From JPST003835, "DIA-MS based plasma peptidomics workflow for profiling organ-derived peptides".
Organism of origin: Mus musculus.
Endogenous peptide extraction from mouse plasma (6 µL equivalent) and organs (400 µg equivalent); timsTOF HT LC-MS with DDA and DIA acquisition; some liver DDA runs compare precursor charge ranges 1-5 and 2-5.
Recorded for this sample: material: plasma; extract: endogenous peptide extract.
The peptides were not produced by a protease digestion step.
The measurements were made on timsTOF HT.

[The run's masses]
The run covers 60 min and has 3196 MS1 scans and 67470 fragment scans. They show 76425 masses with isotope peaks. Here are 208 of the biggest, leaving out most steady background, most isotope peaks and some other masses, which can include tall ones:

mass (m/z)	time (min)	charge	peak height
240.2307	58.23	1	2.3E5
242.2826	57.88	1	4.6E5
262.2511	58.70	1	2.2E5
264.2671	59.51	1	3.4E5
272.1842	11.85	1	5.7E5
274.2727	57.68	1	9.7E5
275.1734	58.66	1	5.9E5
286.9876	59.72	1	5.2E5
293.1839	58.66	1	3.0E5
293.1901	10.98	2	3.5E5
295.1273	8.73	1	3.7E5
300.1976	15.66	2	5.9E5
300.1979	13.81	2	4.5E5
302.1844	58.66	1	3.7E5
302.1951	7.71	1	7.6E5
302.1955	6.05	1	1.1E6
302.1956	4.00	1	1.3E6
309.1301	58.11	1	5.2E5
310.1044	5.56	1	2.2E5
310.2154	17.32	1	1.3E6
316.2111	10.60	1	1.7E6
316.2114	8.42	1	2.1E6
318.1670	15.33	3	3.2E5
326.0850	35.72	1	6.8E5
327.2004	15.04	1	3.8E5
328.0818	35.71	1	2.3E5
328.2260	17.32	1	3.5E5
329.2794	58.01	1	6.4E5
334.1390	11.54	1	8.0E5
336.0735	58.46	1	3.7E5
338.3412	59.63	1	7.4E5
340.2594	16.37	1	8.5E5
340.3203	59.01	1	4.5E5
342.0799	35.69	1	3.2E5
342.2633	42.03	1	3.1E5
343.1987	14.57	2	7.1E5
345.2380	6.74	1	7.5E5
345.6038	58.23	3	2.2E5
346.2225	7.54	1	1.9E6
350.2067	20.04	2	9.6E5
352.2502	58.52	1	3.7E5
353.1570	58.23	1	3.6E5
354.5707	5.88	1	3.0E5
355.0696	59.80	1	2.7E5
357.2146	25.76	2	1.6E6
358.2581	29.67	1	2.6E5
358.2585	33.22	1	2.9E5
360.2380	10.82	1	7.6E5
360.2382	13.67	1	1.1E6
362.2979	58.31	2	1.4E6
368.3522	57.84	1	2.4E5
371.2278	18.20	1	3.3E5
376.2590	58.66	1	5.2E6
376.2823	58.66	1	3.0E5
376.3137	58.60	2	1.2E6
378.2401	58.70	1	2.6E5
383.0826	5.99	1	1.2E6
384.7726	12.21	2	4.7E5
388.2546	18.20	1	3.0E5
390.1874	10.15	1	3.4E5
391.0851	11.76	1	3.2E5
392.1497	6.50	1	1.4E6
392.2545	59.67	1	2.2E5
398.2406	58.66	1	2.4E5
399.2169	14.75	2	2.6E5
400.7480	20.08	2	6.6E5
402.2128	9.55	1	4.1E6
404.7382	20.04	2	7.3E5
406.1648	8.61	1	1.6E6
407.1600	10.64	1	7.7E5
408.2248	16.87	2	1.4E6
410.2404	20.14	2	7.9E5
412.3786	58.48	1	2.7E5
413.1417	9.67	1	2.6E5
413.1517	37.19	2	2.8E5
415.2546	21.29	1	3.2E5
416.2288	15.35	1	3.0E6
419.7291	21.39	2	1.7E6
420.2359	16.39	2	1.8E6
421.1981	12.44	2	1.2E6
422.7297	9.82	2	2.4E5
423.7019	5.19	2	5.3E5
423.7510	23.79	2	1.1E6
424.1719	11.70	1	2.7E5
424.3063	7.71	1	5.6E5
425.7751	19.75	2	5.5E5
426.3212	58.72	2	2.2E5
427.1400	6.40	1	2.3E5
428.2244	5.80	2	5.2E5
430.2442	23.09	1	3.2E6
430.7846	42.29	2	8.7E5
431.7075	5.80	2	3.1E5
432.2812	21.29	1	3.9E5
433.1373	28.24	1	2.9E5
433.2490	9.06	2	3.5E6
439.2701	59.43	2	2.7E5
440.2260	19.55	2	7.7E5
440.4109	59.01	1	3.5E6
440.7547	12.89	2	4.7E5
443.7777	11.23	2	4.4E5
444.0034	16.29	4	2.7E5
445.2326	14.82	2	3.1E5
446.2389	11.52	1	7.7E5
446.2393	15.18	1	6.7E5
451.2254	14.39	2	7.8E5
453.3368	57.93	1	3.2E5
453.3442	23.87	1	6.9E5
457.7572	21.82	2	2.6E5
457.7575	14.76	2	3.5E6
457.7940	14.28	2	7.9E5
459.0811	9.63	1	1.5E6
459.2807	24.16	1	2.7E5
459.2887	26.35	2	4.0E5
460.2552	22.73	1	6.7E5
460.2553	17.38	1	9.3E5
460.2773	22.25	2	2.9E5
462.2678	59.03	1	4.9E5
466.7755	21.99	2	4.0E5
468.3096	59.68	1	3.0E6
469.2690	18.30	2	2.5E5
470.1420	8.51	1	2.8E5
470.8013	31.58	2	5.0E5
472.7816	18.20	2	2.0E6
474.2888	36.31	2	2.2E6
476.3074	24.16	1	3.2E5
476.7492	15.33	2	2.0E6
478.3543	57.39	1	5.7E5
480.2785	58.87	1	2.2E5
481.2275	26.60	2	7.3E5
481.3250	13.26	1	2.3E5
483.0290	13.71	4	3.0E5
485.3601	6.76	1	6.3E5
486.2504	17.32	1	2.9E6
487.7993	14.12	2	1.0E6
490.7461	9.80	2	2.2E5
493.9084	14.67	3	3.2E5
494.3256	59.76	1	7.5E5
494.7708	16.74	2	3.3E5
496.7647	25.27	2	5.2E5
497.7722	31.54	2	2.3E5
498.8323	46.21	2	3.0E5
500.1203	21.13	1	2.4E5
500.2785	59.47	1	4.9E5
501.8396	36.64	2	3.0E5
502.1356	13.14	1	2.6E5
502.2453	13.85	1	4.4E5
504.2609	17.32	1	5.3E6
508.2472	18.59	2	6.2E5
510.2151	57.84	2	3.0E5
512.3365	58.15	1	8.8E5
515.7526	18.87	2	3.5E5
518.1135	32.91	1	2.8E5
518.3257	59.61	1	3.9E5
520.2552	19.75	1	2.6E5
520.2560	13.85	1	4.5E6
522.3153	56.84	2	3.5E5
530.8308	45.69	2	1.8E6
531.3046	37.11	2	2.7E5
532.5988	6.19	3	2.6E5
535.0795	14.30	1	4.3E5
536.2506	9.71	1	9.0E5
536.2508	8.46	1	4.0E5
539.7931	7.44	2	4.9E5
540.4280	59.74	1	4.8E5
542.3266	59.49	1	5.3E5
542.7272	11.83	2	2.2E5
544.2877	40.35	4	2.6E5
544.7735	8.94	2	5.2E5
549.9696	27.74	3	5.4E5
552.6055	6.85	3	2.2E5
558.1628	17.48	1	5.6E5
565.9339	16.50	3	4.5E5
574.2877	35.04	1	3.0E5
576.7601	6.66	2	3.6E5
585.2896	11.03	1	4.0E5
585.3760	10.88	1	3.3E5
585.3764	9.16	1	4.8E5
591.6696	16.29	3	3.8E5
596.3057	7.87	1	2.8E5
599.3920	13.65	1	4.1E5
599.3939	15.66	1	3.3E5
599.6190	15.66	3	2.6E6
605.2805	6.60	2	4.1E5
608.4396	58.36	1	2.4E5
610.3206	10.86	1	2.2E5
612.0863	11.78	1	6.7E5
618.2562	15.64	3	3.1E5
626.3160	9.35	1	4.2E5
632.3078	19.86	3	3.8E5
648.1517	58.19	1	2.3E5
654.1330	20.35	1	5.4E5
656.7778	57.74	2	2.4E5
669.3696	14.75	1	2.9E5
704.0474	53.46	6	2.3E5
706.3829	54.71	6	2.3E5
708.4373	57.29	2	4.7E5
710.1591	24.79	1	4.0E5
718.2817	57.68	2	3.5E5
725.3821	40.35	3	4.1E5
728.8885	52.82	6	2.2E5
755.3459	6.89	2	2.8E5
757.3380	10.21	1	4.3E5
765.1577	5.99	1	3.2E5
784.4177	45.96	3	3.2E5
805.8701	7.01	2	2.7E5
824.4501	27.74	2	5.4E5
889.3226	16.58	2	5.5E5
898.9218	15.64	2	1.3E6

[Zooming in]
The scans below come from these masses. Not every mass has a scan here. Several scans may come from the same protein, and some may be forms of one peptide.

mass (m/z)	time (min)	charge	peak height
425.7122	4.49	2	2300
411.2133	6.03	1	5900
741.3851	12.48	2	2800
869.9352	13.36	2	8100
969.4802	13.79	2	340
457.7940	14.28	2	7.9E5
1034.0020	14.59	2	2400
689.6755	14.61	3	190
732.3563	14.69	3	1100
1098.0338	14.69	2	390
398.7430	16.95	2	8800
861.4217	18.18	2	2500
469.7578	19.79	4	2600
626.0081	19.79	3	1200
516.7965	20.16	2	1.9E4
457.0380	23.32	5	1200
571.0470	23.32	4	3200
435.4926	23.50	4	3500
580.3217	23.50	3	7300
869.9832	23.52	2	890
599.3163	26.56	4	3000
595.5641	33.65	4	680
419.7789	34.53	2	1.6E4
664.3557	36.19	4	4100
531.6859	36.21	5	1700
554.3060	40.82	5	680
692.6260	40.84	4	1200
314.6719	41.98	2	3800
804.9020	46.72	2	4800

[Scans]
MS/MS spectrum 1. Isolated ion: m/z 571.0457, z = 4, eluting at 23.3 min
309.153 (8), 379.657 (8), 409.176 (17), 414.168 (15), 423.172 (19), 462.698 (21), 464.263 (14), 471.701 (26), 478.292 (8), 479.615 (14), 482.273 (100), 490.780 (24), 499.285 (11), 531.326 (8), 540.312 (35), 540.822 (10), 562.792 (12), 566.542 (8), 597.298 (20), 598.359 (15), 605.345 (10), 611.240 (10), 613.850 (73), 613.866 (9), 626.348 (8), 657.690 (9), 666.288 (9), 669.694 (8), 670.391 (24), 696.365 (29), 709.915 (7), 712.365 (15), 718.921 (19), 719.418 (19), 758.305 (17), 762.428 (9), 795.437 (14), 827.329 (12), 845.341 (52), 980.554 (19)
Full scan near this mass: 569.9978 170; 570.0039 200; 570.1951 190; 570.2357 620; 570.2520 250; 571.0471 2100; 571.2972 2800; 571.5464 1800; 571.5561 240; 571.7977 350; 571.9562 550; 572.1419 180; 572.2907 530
Matches: {"FEEHSQSPLFVGKVVDPTHK": "99%"}
Matched peaks: b6++ (379.657); b7-H2O++ (414.168); b7++ (423.172); b8-H2O++ (462.698); y4-H2O (464.263); b8++ (471.701); y13+++ (479.615); y4 (482.273); y9++ (490.780); y10++ (540.312); parent-H2O++++ (566.542); y5 (597.298); y11-NH3++ (605.345); y11++ (613.850); y12++ (670.391); y6 (696.365); y13-H2O++ (709.915); b19+++ (712.365); y13++ (718.921); y13++ isotope (719.418); b6 (758.305); y14++ (762.428); y7 (795.437); b7-H2O (827.329); b7 (845.341); y9 (980.554)

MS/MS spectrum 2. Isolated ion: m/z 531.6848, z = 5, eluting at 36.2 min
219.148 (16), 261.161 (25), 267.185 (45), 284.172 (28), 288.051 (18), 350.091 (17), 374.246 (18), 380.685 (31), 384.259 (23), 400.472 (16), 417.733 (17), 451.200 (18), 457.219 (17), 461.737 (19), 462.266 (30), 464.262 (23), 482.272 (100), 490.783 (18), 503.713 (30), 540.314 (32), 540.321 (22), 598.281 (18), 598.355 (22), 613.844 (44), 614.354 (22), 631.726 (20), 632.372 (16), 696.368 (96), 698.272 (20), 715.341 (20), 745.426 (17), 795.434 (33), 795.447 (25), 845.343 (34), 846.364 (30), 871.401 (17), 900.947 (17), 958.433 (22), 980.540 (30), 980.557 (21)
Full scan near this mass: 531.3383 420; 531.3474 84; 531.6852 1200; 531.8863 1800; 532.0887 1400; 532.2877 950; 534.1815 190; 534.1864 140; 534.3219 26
Compared with scan 1, this peptide measures about 373.23 Da heavier. Recurring here: that scan's y4, y6, y7, y9, y9++, y10++ and y11++.
Matches: {"FIIFEEHSQSPLFVGKVVDPTHK": "90%"}
Matched peaks: b2 (261.161); y2 (284.172); b3 (374.246); int(VGKV) (384.259); y8++ (462.266); y4-H2O (464.262); y4 (482.272); y9++ (490.783); y10++ (540.314); y11++ (613.844); y6 (696.368); y7 (795.434); y9 (980.557)

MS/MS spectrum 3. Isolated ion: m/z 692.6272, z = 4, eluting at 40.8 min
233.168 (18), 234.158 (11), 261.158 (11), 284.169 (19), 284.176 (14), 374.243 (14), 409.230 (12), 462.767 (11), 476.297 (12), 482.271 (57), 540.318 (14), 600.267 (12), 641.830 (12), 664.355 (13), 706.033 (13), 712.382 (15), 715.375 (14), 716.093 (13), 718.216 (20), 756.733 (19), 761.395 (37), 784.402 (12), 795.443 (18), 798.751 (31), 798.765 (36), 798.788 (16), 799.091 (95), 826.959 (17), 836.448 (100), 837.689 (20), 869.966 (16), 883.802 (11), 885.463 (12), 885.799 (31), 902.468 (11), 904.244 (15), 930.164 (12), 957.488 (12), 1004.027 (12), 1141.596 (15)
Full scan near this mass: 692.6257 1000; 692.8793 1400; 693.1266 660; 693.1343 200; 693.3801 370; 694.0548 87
Relative to scan 2, this peptide measures about 113.09 Da heavier. The peaks in common include scan 2's y2, y4, y7 and y10++. Moved by the same mass: scan 2's b2 to 374.243 (b3 here).
Matches: {"LFIIFEEHSQSPLFVGKVVDPTHK": "90%"}
Matched peaks: a2 (233.168); b2 (261.158); y2 (284.169); b3 (374.243); y4 (482.271); y10++ (540.318); y23++++ (664.355); y7 (795.443); y21+++ (798.751); y22+++ (836.448); y16++ (869.966); y23+++ (885.463); y23+++ isotope (885.799)

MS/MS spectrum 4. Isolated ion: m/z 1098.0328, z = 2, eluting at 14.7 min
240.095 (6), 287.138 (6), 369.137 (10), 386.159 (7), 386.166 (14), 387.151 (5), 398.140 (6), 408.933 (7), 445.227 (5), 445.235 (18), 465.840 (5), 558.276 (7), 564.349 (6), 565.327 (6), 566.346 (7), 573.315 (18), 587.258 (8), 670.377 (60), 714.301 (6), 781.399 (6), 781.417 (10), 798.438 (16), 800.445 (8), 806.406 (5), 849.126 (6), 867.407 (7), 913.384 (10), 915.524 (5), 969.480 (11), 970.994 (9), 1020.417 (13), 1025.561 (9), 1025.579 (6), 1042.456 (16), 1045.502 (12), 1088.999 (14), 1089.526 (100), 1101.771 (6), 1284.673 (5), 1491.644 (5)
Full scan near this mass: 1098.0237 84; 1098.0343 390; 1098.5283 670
Matches: {"QEQAQEQAQEQVQPKPLES": "99%"}
Matched peaks: b2-H2O (240.095); b3-NH3 (369.137); b3 (386.166); y4 (445.227); y5 (573.315); y6 (670.377); b6 (714.301); y7-NH3 (781.417); y7 (798.438); b15-NH3++ (867.407); b8 (913.384); y17++ (969.480); y9 (1025.561); b18++ (1045.502); parent-NH3++ (1089.526)

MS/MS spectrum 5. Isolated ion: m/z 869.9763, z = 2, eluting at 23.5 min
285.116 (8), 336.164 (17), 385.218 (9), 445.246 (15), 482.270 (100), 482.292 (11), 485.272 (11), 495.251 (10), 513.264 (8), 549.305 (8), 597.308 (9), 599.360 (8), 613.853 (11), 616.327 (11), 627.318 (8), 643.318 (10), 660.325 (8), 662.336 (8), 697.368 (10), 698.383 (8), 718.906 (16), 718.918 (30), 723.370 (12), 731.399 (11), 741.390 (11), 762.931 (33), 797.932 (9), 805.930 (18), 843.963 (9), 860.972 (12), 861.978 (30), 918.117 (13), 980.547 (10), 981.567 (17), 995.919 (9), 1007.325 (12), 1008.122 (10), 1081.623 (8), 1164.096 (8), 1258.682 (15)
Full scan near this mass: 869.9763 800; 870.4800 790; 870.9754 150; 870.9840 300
Compared with scan 1, this peptide measures about 542.22 Da lighter. Shared peaks include that scan's y4, y5, y9, y11++ and y13++.
Matches: {"SQSPLFVGKVVDPTHK": "90%"}
Matched peaks: b3-H2O (285.116); int(PTH) (336.164); y3 (385.218); int(SPLF) (445.246); y4 (482.270); a5 (485.272); b5-H2O (495.251); b5 (513.264); y5 (597.308); y11++ (613.853); b6-NH3 (643.318); b6 (660.325); y13++ (718.918); b7-H2O (741.390); parent-H2O++ (860.972); y9 (980.547)

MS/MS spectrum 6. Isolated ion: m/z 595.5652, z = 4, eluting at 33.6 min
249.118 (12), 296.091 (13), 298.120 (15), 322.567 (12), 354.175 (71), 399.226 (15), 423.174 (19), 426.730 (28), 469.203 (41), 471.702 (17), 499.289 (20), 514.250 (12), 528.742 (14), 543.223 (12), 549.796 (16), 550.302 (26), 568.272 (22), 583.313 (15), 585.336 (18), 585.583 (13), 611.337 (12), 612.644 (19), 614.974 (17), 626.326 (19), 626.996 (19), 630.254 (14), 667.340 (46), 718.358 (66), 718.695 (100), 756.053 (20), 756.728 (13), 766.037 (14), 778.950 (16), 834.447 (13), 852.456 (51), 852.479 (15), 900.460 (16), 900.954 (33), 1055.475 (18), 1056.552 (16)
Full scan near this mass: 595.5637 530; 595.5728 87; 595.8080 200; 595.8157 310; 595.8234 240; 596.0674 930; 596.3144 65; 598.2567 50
Matches: {"IIFEEHSQSPLFVGKVVDPTH": "99%"}
Matched peaks: y3 (354.175); y8++ (426.730); y4 (469.203); y10++ (549.796); y5 (568.272); y16+++ (583.313); y17+++ (626.326); y6 (667.340); y19+++ (718.358); y19+++ isotope (718.695); y20+++ (756.053); y8-H2O (834.447); y8 (852.456)

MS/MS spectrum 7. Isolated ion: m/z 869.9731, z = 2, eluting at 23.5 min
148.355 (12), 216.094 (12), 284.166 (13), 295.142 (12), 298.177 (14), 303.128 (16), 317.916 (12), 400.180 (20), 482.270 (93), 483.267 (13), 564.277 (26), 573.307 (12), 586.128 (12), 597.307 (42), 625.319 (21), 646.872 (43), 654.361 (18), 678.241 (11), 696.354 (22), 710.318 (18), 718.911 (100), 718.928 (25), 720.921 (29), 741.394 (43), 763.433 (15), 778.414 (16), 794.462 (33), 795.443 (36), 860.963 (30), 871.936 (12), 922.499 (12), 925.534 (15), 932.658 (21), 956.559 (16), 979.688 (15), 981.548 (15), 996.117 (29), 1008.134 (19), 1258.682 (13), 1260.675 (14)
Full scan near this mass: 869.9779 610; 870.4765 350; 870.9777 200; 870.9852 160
Same precursor as scan 5 and at about the same time. Recurring here: that scan's y4, y5 and y13++.
Matches: {"SQSPLFVGKVVDPTHK": "90%"}
Matched peaks: b2 (216.094); y2 (284.166); b3 (303.128); b4 (400.180); y4 (482.270); y5 (597.307); y6 (696.354); y13++ (718.911); b7-H2O (741.394); y7-NH3 (778.414); y7 (795.443); parent-H2O++ (860.963)

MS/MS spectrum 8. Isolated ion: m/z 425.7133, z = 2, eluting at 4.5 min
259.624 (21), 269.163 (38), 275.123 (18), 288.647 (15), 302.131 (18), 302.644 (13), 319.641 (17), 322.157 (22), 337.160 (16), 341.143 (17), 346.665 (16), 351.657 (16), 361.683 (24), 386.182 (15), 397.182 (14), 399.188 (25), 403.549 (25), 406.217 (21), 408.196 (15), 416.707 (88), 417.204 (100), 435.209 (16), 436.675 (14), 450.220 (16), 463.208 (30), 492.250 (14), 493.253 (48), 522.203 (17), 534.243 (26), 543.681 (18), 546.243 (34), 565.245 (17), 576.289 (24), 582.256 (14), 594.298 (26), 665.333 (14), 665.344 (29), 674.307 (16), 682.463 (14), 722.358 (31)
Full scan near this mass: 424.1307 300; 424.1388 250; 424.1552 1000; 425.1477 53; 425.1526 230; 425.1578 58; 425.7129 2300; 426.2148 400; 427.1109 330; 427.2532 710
Matches: {"QGATSHHL": "99%"}
Matched peaks: y2 (269.163); int(HH) (275.123); y5-H2O++ (288.647); b4-NH3 (341.143); b7-NH3++ (351.657); y7++ (361.683); int(ATSH) (397.182); y3 (406.217); parent-H2O++ (416.707); parent-NH3++ (417.204); int(TSHH) (463.208); y4 (493.253); b6-NH3 (565.245); y5-H2O (576.289); b6 (582.256); y5 (594.298); y6 (665.333); y7 (722.358)

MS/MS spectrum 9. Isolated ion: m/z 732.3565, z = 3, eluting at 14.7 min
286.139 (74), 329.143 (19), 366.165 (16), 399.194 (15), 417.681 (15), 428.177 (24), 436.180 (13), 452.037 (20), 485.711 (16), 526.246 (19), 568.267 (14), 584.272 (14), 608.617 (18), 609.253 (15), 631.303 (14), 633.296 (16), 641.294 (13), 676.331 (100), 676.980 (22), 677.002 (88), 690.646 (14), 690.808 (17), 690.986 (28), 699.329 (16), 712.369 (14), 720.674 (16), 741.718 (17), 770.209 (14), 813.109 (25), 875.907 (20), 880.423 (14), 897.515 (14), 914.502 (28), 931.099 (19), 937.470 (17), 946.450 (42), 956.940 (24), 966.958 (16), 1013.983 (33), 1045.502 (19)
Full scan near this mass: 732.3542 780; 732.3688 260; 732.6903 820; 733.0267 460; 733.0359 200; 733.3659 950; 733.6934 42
Matches: {"QEQAQEQAQEQVQPKPLES": "60%"}
Matched peaks: b15++ (875.907); y8 (897.515); b18++ (1045.502)

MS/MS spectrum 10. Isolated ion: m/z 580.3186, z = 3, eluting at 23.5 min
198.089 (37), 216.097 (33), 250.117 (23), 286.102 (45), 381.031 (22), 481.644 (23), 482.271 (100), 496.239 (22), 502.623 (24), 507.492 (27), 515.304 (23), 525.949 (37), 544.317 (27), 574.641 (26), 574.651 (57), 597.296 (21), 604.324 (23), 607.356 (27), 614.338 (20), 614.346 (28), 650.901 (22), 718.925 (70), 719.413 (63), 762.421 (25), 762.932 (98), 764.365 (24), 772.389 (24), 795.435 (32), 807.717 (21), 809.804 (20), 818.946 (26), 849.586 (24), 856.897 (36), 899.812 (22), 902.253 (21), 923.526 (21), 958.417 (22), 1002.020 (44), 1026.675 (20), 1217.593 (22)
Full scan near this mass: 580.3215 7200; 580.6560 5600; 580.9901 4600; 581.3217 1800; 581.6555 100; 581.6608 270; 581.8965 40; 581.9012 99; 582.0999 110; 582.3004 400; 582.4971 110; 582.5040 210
Same neutral mass as scan 7, at another charge and at about the same time. Recurring here: scan 7's b2, y4, y5, y7 and y13++.
Matches: {"SQSPLFVGKVVDPTHK": "90%"}
Matched peaks: b2-H2O (198.089); b2 (216.097); b3-NH3 (286.102); y4 (482.271); b5-NH3 (496.239); parent-NH3+++ (574.641); y5 (597.296); y13++ (718.925); y14++ (762.421); y7 (795.435); y8 (923.526)

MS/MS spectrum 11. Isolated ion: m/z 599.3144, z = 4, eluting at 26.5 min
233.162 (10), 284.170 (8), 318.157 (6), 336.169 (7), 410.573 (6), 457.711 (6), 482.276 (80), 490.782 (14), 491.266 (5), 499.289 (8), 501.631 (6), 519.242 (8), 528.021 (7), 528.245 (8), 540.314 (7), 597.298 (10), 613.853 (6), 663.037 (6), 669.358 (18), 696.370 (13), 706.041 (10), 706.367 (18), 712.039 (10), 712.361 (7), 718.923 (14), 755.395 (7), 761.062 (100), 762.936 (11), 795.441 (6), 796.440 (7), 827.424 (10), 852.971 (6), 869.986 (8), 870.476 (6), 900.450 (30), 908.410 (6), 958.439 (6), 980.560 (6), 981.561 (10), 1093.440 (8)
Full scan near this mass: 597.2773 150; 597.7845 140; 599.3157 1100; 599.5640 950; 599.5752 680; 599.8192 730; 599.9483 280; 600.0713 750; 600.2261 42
Relative to scan 1, the neutral mass is about 113.07 Da heavier. Recurring here: that scan's y5, y6, y7, y9, y9++, y10++, y11++ and y13++. Moved by the same mass, divided by the ion's charge: that scan's b8++ to 528.245 (b9++ here).
Matches: {"IFEEHSQSPLFVGKVVDPTHK": "99%"}
Matched peaks: a2 (233.162); y2 (284.170); int(PTH-H2O) (318.157); int(PTH) (336.169); y4 (482.276); y9++ (490.782); b4 (519.242); b9++ (528.245); y10++ (540.314); y5 (597.298); y11++ (613.853); y6 (696.370); y19+++ (712.039); y13++ (718.923); y20+++ (761.062); y7 (795.441); y16++ (869.986); b8 (958.439); y9 (980.560)

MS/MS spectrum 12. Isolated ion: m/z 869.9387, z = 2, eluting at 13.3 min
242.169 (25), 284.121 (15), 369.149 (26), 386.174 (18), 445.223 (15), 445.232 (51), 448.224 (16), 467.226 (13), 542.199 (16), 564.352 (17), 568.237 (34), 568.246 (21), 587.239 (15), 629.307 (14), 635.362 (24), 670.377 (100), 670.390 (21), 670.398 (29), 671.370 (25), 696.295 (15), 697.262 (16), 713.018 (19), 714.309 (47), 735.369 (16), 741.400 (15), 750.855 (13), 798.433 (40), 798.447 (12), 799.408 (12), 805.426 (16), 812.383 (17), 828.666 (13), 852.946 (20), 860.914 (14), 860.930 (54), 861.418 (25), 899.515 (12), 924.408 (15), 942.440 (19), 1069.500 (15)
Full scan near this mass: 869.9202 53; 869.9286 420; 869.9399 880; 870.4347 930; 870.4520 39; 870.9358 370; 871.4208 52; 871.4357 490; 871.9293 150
Against scan 4, this peptide measures about 456.19 Da lighter. The peaks in common include that scan's b3, b6, y4, y6 and y7. Moved by the same mass, divided by the ion's charge: scan 4's y17++ to 741.400 (y13++ here).
Matches: {"QEQAQEQVQPKPLES": "90%"}
Matched peaks: b3-NH3 (369.149); b3 (386.174); y4 (445.232); b5-NH3 (568.237); y6 (670.377); b6-H2O (696.295); b6 (714.309); y13++ (741.400); y7 (798.433); parent-H2O++ (860.930); parent-NH3++ (861.418); b8-NH3 (924.408); b9 (1069.500)

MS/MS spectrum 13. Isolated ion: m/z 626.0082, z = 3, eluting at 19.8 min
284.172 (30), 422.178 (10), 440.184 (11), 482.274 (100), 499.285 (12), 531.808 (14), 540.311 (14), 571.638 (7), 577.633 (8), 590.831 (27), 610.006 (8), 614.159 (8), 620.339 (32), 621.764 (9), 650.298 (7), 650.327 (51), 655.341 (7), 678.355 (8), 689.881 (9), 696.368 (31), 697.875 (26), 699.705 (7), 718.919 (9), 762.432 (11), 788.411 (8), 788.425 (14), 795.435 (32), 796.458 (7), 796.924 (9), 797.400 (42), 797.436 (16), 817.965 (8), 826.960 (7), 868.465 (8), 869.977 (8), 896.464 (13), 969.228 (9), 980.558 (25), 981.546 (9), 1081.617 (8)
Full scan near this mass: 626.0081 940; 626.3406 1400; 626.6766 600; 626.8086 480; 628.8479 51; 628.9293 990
Relative to scan 5, the neutral mass is about 137.06 Da heavier. Recurring here: that scan's y4, y9 and y13++. Shifted by that mass: that scan's b5 to 650.327 (b6 here), b6 to 797.400 (b7 here).
Matches: {"HSQSPLFVGKVVDPTHK": "99%"}
Matched peaks: y2 (284.172); b4-H2O (422.178); b4 (440.184); y4 (482.274); y10-NH3++ (531.808); y10++ (540.311); b11++ (590.831); parent-NH3+++ (620.339); b6 (650.327); y6-H2O (678.355); y6 (696.368); b13++ (697.875); y13++ (718.919); y14++ (762.432); b15-NH3++ (788.411); y7 (795.435); b15++ (796.924); b7 (797.400); a8 (868.465); y16++ (869.977); b8 (896.464); y9 (980.558)

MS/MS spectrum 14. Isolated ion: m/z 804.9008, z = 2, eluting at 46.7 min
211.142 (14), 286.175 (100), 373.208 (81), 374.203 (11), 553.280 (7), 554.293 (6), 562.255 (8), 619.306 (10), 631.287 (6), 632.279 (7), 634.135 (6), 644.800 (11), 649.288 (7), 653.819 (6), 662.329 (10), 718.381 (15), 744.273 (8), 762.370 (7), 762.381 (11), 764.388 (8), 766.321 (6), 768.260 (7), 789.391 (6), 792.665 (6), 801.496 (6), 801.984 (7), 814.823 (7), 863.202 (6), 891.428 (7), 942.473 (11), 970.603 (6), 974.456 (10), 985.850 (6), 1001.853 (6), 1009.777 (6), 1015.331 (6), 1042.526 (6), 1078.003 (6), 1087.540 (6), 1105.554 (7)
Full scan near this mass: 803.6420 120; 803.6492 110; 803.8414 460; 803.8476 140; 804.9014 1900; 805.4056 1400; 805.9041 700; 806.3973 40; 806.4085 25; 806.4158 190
Matches: {"ISGNYNLETLMSPLG": "90%"}
Matched peaks: int(PL) (211.142); y3 (286.175); y4 (373.208); b6-H2O (631.287); b6-NH3 (632.279); b6 (649.288); y7 (718.381); b7 (762.381); b8 (891.428); b9-H2O (974.456); b10-H2O (1087.540); b10 (1105.554)

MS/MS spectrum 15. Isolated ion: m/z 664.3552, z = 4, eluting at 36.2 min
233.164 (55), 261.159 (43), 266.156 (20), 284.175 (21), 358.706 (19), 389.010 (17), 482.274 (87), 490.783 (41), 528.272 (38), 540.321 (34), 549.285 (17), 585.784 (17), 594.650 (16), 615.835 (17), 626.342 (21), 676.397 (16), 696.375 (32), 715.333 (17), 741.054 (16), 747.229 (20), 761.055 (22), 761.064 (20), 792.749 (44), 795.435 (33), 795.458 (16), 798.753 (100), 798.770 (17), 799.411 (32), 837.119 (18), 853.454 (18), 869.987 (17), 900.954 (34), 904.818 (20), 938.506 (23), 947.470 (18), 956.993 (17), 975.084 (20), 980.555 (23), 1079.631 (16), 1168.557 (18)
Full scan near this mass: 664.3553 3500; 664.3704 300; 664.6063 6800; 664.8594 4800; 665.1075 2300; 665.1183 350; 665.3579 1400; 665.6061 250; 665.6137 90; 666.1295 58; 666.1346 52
Same neutral mass as scan 2, in a different charge state and at about the same time. Shared peaks include scan 2's b2, y2, y4, y6, y7, y9, y9++ and y10++.
Matches: {"FIIFEEHSQSPLFVGKVVDPTHK": "90%"}
Matched peaks: a2 (233.164); b2 (261.159); y2 (284.175); y4 (482.274); y9++ (490.783); y10++ (540.321); y6 (696.375); y20+++ (761.055); y7 (795.435); y21+++ (798.753); y16++ (869.987); y17++ (938.506); y9 (980.555); y10 (1079.631)

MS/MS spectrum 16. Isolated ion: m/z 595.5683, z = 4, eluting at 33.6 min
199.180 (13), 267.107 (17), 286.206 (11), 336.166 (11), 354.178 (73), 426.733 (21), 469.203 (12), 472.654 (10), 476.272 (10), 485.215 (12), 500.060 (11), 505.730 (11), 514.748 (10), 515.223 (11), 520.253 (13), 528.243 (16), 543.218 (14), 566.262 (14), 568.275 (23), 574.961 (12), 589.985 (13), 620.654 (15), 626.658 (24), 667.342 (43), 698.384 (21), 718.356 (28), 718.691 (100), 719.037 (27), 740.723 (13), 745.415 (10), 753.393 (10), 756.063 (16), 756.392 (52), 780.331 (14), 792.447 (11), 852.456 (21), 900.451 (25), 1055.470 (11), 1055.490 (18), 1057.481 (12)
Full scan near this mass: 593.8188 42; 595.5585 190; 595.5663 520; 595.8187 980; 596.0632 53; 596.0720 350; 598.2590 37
Same precursor as scan 6 and at about the same time. The peaks in common include scan 6's y3, y4, y5, y6, y8, y8++, y19+++ and y20+++.
Matches: {"IIFEEHSQSPLFVGKVVDPTH": "90%"}
Matched peaks: a2 (199.180); y3-H2O (336.166); y3 (354.178); y8++ (426.733); y4 (469.203); y9++ (476.272); int(FEEH) (543.218); y5 (568.275); y6 (667.342); y13++ (698.384); y19+++ (718.356); y20+++ (756.063); y8 (852.456)

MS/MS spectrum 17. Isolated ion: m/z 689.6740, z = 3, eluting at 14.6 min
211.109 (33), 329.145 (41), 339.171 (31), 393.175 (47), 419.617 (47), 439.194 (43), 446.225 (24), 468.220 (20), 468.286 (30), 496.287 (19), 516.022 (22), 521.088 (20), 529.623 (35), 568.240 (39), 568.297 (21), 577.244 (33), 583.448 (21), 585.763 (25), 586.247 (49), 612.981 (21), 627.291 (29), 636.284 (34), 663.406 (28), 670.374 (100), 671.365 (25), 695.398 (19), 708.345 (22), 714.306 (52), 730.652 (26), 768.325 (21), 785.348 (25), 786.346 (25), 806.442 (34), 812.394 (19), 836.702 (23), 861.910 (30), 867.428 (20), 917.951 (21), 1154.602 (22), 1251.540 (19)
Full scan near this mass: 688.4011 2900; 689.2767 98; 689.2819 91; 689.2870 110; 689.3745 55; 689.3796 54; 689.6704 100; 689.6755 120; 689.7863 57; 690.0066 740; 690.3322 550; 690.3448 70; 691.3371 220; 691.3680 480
Compared with scan 4, this peptide measures about 128.05 Da lighter. The peaks in common include that scan's y6. Moved by the same mass: scan 4's b6 to 586.247 (b5 here), b8 to 785.348 (b7 here).
Matches: {"EQAQEQAQEQVQPKPLES": "90%"}
Matched peaks: b3 (329.145); b4-H2O (439.194); b5-H2O (568.240); b5 (586.247); y6 (670.374); b6 (714.306); b7-NH3 (768.325); b7 (785.348); b7 isotope (786.346); y10 (1154.602)

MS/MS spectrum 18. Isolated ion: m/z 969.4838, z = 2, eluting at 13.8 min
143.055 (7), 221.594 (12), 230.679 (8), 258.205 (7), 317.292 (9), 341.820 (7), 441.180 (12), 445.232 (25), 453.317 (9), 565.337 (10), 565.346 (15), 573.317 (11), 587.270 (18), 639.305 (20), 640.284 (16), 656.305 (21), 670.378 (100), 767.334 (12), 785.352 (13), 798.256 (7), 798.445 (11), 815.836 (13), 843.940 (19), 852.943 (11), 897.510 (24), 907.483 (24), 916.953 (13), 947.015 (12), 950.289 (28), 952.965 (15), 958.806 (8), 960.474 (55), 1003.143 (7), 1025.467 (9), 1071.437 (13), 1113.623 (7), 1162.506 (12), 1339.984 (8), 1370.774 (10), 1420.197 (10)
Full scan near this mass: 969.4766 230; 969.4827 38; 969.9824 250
Against scan 12, this peptide measures about 199.09 Da heavier. Recurring here: that scan's y4, y6 and y7.
Matches: {"QAQEQAQEQVQPKPLES": "90%"}
Matched peaks: y4 (445.232); int(PKPLE) (565.337); y5 (573.317); b6 (656.305); y6 (670.378); b7-NH3 (767.334); y7 (798.445); b15-NH3++ (843.940); y8 (897.510); b16++ (916.953); parent-H2O++ (960.474)

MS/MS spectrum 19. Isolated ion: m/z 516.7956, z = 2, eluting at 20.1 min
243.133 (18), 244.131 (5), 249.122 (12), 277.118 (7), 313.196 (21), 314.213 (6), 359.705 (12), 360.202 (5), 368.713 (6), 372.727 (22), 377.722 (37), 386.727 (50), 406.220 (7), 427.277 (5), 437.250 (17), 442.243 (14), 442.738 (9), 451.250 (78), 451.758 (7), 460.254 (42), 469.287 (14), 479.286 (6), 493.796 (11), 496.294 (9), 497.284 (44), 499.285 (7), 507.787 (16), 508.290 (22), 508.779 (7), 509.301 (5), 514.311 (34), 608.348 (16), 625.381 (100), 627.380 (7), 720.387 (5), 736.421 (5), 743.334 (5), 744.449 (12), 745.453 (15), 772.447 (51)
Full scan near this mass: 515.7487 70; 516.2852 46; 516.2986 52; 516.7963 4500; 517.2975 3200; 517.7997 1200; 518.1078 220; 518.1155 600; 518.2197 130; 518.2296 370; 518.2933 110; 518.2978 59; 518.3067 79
Matches: {"RGVPSKFEL": "98%"}
Matched peaks: y2-H2O (243.133); int(FE-CO) (249.122); int(FE) (277.118); b3 (313.196); b7-H2O++ (377.722); b7++ (386.727); b8-H2O++ (442.243); b8-NH3++ (442.738); b8++ (451.250); int(PSKF) (460.254); a5 (469.287); b5 (497.284); parent-H2O++ (507.787); parent-NH3++ (508.290); b6-NH3 (608.348); b6 (625.381); y6 (720.387); a7 (744.449); b7 (772.447)

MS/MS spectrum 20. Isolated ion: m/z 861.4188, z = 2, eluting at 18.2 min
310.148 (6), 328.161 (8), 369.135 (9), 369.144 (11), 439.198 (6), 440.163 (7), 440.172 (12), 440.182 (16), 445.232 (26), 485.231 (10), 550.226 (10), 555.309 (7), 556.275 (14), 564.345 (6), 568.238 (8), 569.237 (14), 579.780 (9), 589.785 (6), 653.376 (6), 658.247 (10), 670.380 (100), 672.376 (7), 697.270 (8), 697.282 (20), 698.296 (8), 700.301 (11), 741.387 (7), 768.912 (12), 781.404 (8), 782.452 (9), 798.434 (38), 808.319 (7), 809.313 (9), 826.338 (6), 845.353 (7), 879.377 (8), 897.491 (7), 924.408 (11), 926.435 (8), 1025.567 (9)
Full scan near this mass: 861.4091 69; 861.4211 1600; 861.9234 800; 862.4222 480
Against scan 12, this peptide measures about 17.04 Da lighter. Shared peaks include scan 12's y4, y6, y7 and y13++. Moved by the same mass: that scan's b3 to 369.144, b6 to 697.282.
Matches: {"(pyro)-QEQAQEQVQPKPLES": "99%"}
Matched peaks: int(QAQ) (328.161); b3 (369.144); b4 (440.182); y4 (445.232); b5-H2O (550.226); b5 (568.238); y6 (670.380); b6 (697.282); y13++ (741.387); y7 (798.434); b7-NH3 (808.319); b8 (924.408); y9 (1025.567)

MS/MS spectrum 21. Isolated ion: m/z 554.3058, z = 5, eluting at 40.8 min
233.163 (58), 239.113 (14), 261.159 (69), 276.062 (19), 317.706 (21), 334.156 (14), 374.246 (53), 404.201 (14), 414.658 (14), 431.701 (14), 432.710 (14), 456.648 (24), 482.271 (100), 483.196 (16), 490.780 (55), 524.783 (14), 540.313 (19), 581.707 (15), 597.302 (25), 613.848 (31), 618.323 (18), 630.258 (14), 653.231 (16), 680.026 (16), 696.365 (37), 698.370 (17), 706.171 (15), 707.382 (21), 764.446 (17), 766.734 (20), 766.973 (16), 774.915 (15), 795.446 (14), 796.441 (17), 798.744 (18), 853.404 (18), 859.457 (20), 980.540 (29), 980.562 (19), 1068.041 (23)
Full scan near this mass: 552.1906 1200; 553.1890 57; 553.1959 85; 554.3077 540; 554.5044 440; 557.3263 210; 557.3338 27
Same neutral mass as scan 3, in a different charge state and at about the same time. Recurring here: that scan's b2, b3, y4, y7, y10++ and y21+++.
Matches: {"LFIIFEEHSQSPLFVGKVVDPTHK": "90%"}
Matched peaks: a2 (233.163); int(TH) (239.113); b2 (261.159); b3 (374.246); y4 (482.271); y9++ (490.780); y10++ (540.313); y5 (597.302); y11++ (613.848); y6 (696.365); y7 (795.446); y21+++ (798.744); y9 (980.562)

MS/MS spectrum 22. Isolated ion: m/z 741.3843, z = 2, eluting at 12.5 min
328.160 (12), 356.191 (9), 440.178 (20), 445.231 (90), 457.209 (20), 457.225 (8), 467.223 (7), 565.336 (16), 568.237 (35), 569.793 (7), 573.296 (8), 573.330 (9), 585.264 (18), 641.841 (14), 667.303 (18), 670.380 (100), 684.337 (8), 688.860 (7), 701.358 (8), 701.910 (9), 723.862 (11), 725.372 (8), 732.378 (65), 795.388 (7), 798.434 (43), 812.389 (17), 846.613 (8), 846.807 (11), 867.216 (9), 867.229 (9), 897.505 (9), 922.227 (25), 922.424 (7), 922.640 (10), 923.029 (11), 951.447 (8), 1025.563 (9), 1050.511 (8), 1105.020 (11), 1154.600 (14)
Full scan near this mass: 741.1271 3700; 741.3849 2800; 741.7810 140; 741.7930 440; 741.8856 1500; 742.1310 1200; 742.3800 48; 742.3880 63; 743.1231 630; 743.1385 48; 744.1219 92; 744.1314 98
Relative to scan 12, this peptide measures about 257.11 Da lighter. Recurring here: scan 12's y4, y6 and y7. Moved by the same mass: that scan's b6 to 457.209 (b4 here), b9 to 812.389 (b7 here).
Matches: {"QAQEQVQPKPLES": "99%"}
Matched peaks: b3 (328.160); int(QVQ) (356.191); b4-NH3 (440.178); y4 (445.231); b4 (457.209); int(PKPLE) (565.336); b5-NH3 (568.237); y5 (573.330); b5 (585.264); y11++ (641.841); b6-NH3 (667.303); y6 (670.380); b6 (684.337); b12++ (688.860); parent-H2O++ (732.378); y7 (798.434); b7 (812.389); y8 (897.505); y9 (1025.563); y10 (1154.600)

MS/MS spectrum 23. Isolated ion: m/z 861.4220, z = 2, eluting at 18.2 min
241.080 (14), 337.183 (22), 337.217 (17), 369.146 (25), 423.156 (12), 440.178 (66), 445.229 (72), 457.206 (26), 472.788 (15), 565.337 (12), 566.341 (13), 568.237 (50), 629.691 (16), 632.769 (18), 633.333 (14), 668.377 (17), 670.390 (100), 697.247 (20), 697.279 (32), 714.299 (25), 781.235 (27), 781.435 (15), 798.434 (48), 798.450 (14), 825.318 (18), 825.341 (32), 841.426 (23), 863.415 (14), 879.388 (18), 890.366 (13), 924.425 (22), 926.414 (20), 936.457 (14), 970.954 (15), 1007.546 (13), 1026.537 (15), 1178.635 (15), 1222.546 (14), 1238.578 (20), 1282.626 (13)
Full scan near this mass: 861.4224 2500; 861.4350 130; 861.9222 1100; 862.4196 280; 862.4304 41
Same precursor as scan 20 and at about the same time. Shared peaks include scan 20's b3, b4, b5, b6, y4 and y7.
Matches: {"(pyro)-QEQAQEQVQPKPLES": "99%"}
Matched peaks: b2 (241.080); b3 (369.146); b4-NH3 (423.156); b4 (440.178); y4 (445.229); int(EQAQ) (457.206); int(PKPLE) (565.337); b5 (568.237); y11-NH3++ (633.333); b6 (697.279); y7 (798.434); b7 (825.341); y9-H2O (1007.546)

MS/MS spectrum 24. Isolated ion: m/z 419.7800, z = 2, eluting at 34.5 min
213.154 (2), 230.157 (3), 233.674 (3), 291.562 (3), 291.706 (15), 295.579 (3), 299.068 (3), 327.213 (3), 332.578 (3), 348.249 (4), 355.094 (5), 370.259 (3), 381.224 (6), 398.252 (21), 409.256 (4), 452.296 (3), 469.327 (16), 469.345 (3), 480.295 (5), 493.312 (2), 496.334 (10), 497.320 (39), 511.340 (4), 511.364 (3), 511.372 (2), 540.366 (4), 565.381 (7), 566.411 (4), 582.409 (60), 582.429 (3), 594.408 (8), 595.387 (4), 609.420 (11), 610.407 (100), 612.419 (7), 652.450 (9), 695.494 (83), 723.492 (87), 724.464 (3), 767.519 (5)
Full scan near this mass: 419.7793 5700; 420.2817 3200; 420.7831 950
Matches: {"AGLRVLLP": "55%", "RQLVLLP": "45%"}
Matched peaks under the best match: int(GLR) (327.213); a4 (370.259); b4-NH3 (381.224); b4 (398.252); a5 (469.327); b5-NH3 (480.295); b5 (497.320); a6 (582.409); b6 (610.407); a7 (695.494); b7 (723.492); y7 (767.519)

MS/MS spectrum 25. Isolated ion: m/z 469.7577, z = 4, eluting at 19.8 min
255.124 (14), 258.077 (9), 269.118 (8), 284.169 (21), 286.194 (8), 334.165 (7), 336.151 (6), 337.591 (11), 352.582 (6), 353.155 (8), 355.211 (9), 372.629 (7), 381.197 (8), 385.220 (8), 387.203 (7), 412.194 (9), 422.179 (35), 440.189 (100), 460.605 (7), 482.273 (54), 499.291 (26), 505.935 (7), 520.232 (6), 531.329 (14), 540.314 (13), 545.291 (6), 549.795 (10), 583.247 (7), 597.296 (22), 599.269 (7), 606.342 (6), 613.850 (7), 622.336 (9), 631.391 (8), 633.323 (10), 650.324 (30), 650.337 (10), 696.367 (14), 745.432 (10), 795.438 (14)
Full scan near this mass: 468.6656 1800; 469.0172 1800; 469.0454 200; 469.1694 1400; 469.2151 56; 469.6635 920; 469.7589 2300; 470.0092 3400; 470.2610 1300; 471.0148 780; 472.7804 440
Same neutral mass as scan 13, at another charge and at about the same time. Recurring here: that scan's b4, b6, y2, y4, y6, y7 and y10++.
Matches: {"HSQSPLFVGKVVDPTHK": "99%"}
Matched peaks: y2 (284.169); b3 (353.155); y3 (385.220); a4 (412.194); b4-H2O (422.179); b4 (440.189); y4 (482.273); y10++ (540.314); y5 (597.296); y11++ (613.850); b6 (650.324); y6 (696.367); y7 (795.438)

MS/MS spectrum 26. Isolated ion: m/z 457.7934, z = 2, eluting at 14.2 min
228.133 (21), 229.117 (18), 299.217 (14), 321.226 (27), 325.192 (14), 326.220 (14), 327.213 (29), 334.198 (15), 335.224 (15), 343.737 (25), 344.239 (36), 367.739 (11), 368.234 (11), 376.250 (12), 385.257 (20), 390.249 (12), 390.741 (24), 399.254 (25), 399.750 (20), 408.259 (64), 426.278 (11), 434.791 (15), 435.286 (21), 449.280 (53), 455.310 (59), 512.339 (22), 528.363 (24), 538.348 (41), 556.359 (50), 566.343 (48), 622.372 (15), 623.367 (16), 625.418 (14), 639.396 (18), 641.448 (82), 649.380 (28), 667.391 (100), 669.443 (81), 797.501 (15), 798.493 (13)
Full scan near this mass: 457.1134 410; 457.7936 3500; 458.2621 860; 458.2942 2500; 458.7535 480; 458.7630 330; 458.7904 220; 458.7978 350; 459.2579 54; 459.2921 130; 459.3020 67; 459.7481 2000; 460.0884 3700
Matches: {"RGLKTLQV": "95%"}
Matched peaks: y2-H2O (228.133); y2-NH3 (229.117); a3 (299.217); b6-H2O++ (326.220); b3 (327.213); b6++ (335.224); b7-H2O++ (390.249); b7-NH3++ (390.741); b7++ (399.254); parent-NH3++ (449.280); b4 (455.310); a5 (528.363); b5-H2O (538.348); b5 (556.359); a6 (641.448); b6 (669.443); b7 (797.501)

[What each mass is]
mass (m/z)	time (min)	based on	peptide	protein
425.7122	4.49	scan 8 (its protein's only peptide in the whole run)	QGATSHHL	Eprs1 (rests on one peptide)
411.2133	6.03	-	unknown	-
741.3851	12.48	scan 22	QAQEQVQPKPLES	Apoa4
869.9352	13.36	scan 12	QEQAQEQVQPKPLES	Apoa4
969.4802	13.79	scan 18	QAQEQAQEQVQPKPLES	Apoa4
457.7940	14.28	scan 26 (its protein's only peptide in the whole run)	RGLKTLQV	Cth (rests on one peptide)
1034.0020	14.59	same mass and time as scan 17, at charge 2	EQAQEQAQEQVQPKPLES	Apoa4
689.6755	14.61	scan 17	EQAQEQAQEQVQPKPLES	Apoa4
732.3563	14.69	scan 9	QEQAQEQAQEQVQPKPLES (uncertain)	Apoa4, if the peptide is right
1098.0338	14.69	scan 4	QEQAQEQAQEQVQPKPLES	Apoa4
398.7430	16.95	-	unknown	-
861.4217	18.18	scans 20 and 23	(pyro)-QEQAQEQVQPKPLES	Apoa4
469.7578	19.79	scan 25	HSQSPLFVGKVVDPTHK	Serpina1e
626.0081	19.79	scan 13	HSQSPLFVGKVVDPTHK	Serpina1e
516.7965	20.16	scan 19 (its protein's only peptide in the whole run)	RGVPSKFEL	Heatr1 (rests on one peptide)
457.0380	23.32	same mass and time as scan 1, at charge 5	FEEHSQSPLFVGKVVDPTHK	Serpina1e
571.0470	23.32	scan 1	FEEHSQSPLFVGKVVDPTHK	Serpina1e
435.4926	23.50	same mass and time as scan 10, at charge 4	SQSPLFVGKVVDPTHK	Serpina1e
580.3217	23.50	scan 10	SQSPLFVGKVVDPTHK	Serpina1e
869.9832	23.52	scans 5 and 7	SQSPLFVGKVVDPTHK	Serpina1e
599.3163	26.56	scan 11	IFEEHSQSPLFVGKVVDPTHK	Serpina1e
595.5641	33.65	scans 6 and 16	IIFEEHSQSPLFVGKVVDPTH	Serpina1e
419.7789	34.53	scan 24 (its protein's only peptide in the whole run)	AGLRVLLP (uncertain)	Bri3bp, if the peptide is right (rests on one peptide)
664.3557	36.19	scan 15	FIIFEEHSQSPLFVGKVVDPTHK	Serpina1e
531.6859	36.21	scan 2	FIIFEEHSQSPLFVGKVVDPTHK	Serpina1e
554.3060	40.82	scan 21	LFIIFEEHSQSPLFVGKVVDPTHK	Serpina1e
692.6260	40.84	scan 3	LFIIFEEHSQSPLFVGKVVDPTHK	Serpina1e
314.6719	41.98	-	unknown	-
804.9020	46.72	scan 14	ISGNYNLETLMSPLG	Serpina1e

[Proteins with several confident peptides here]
- Scans 1, 2, 3, 5, 6, 7, 10, 11, 13, 14, 15, 16, 21 and 25: 8 peptides of Alpha-1-antitrypsin 1-5 (Serpina1e, Q00898). These scans cover residues 311-325 and 390-413 of its 413 residues.
- Scans 4, 12, 17, 18, 20, 22 and 23: 5 peptides of Apolipoprotein A-IV (Apoa4, P06728). These scans cover residues 377-395 of its 395 residues. Scan 9 may belong here too.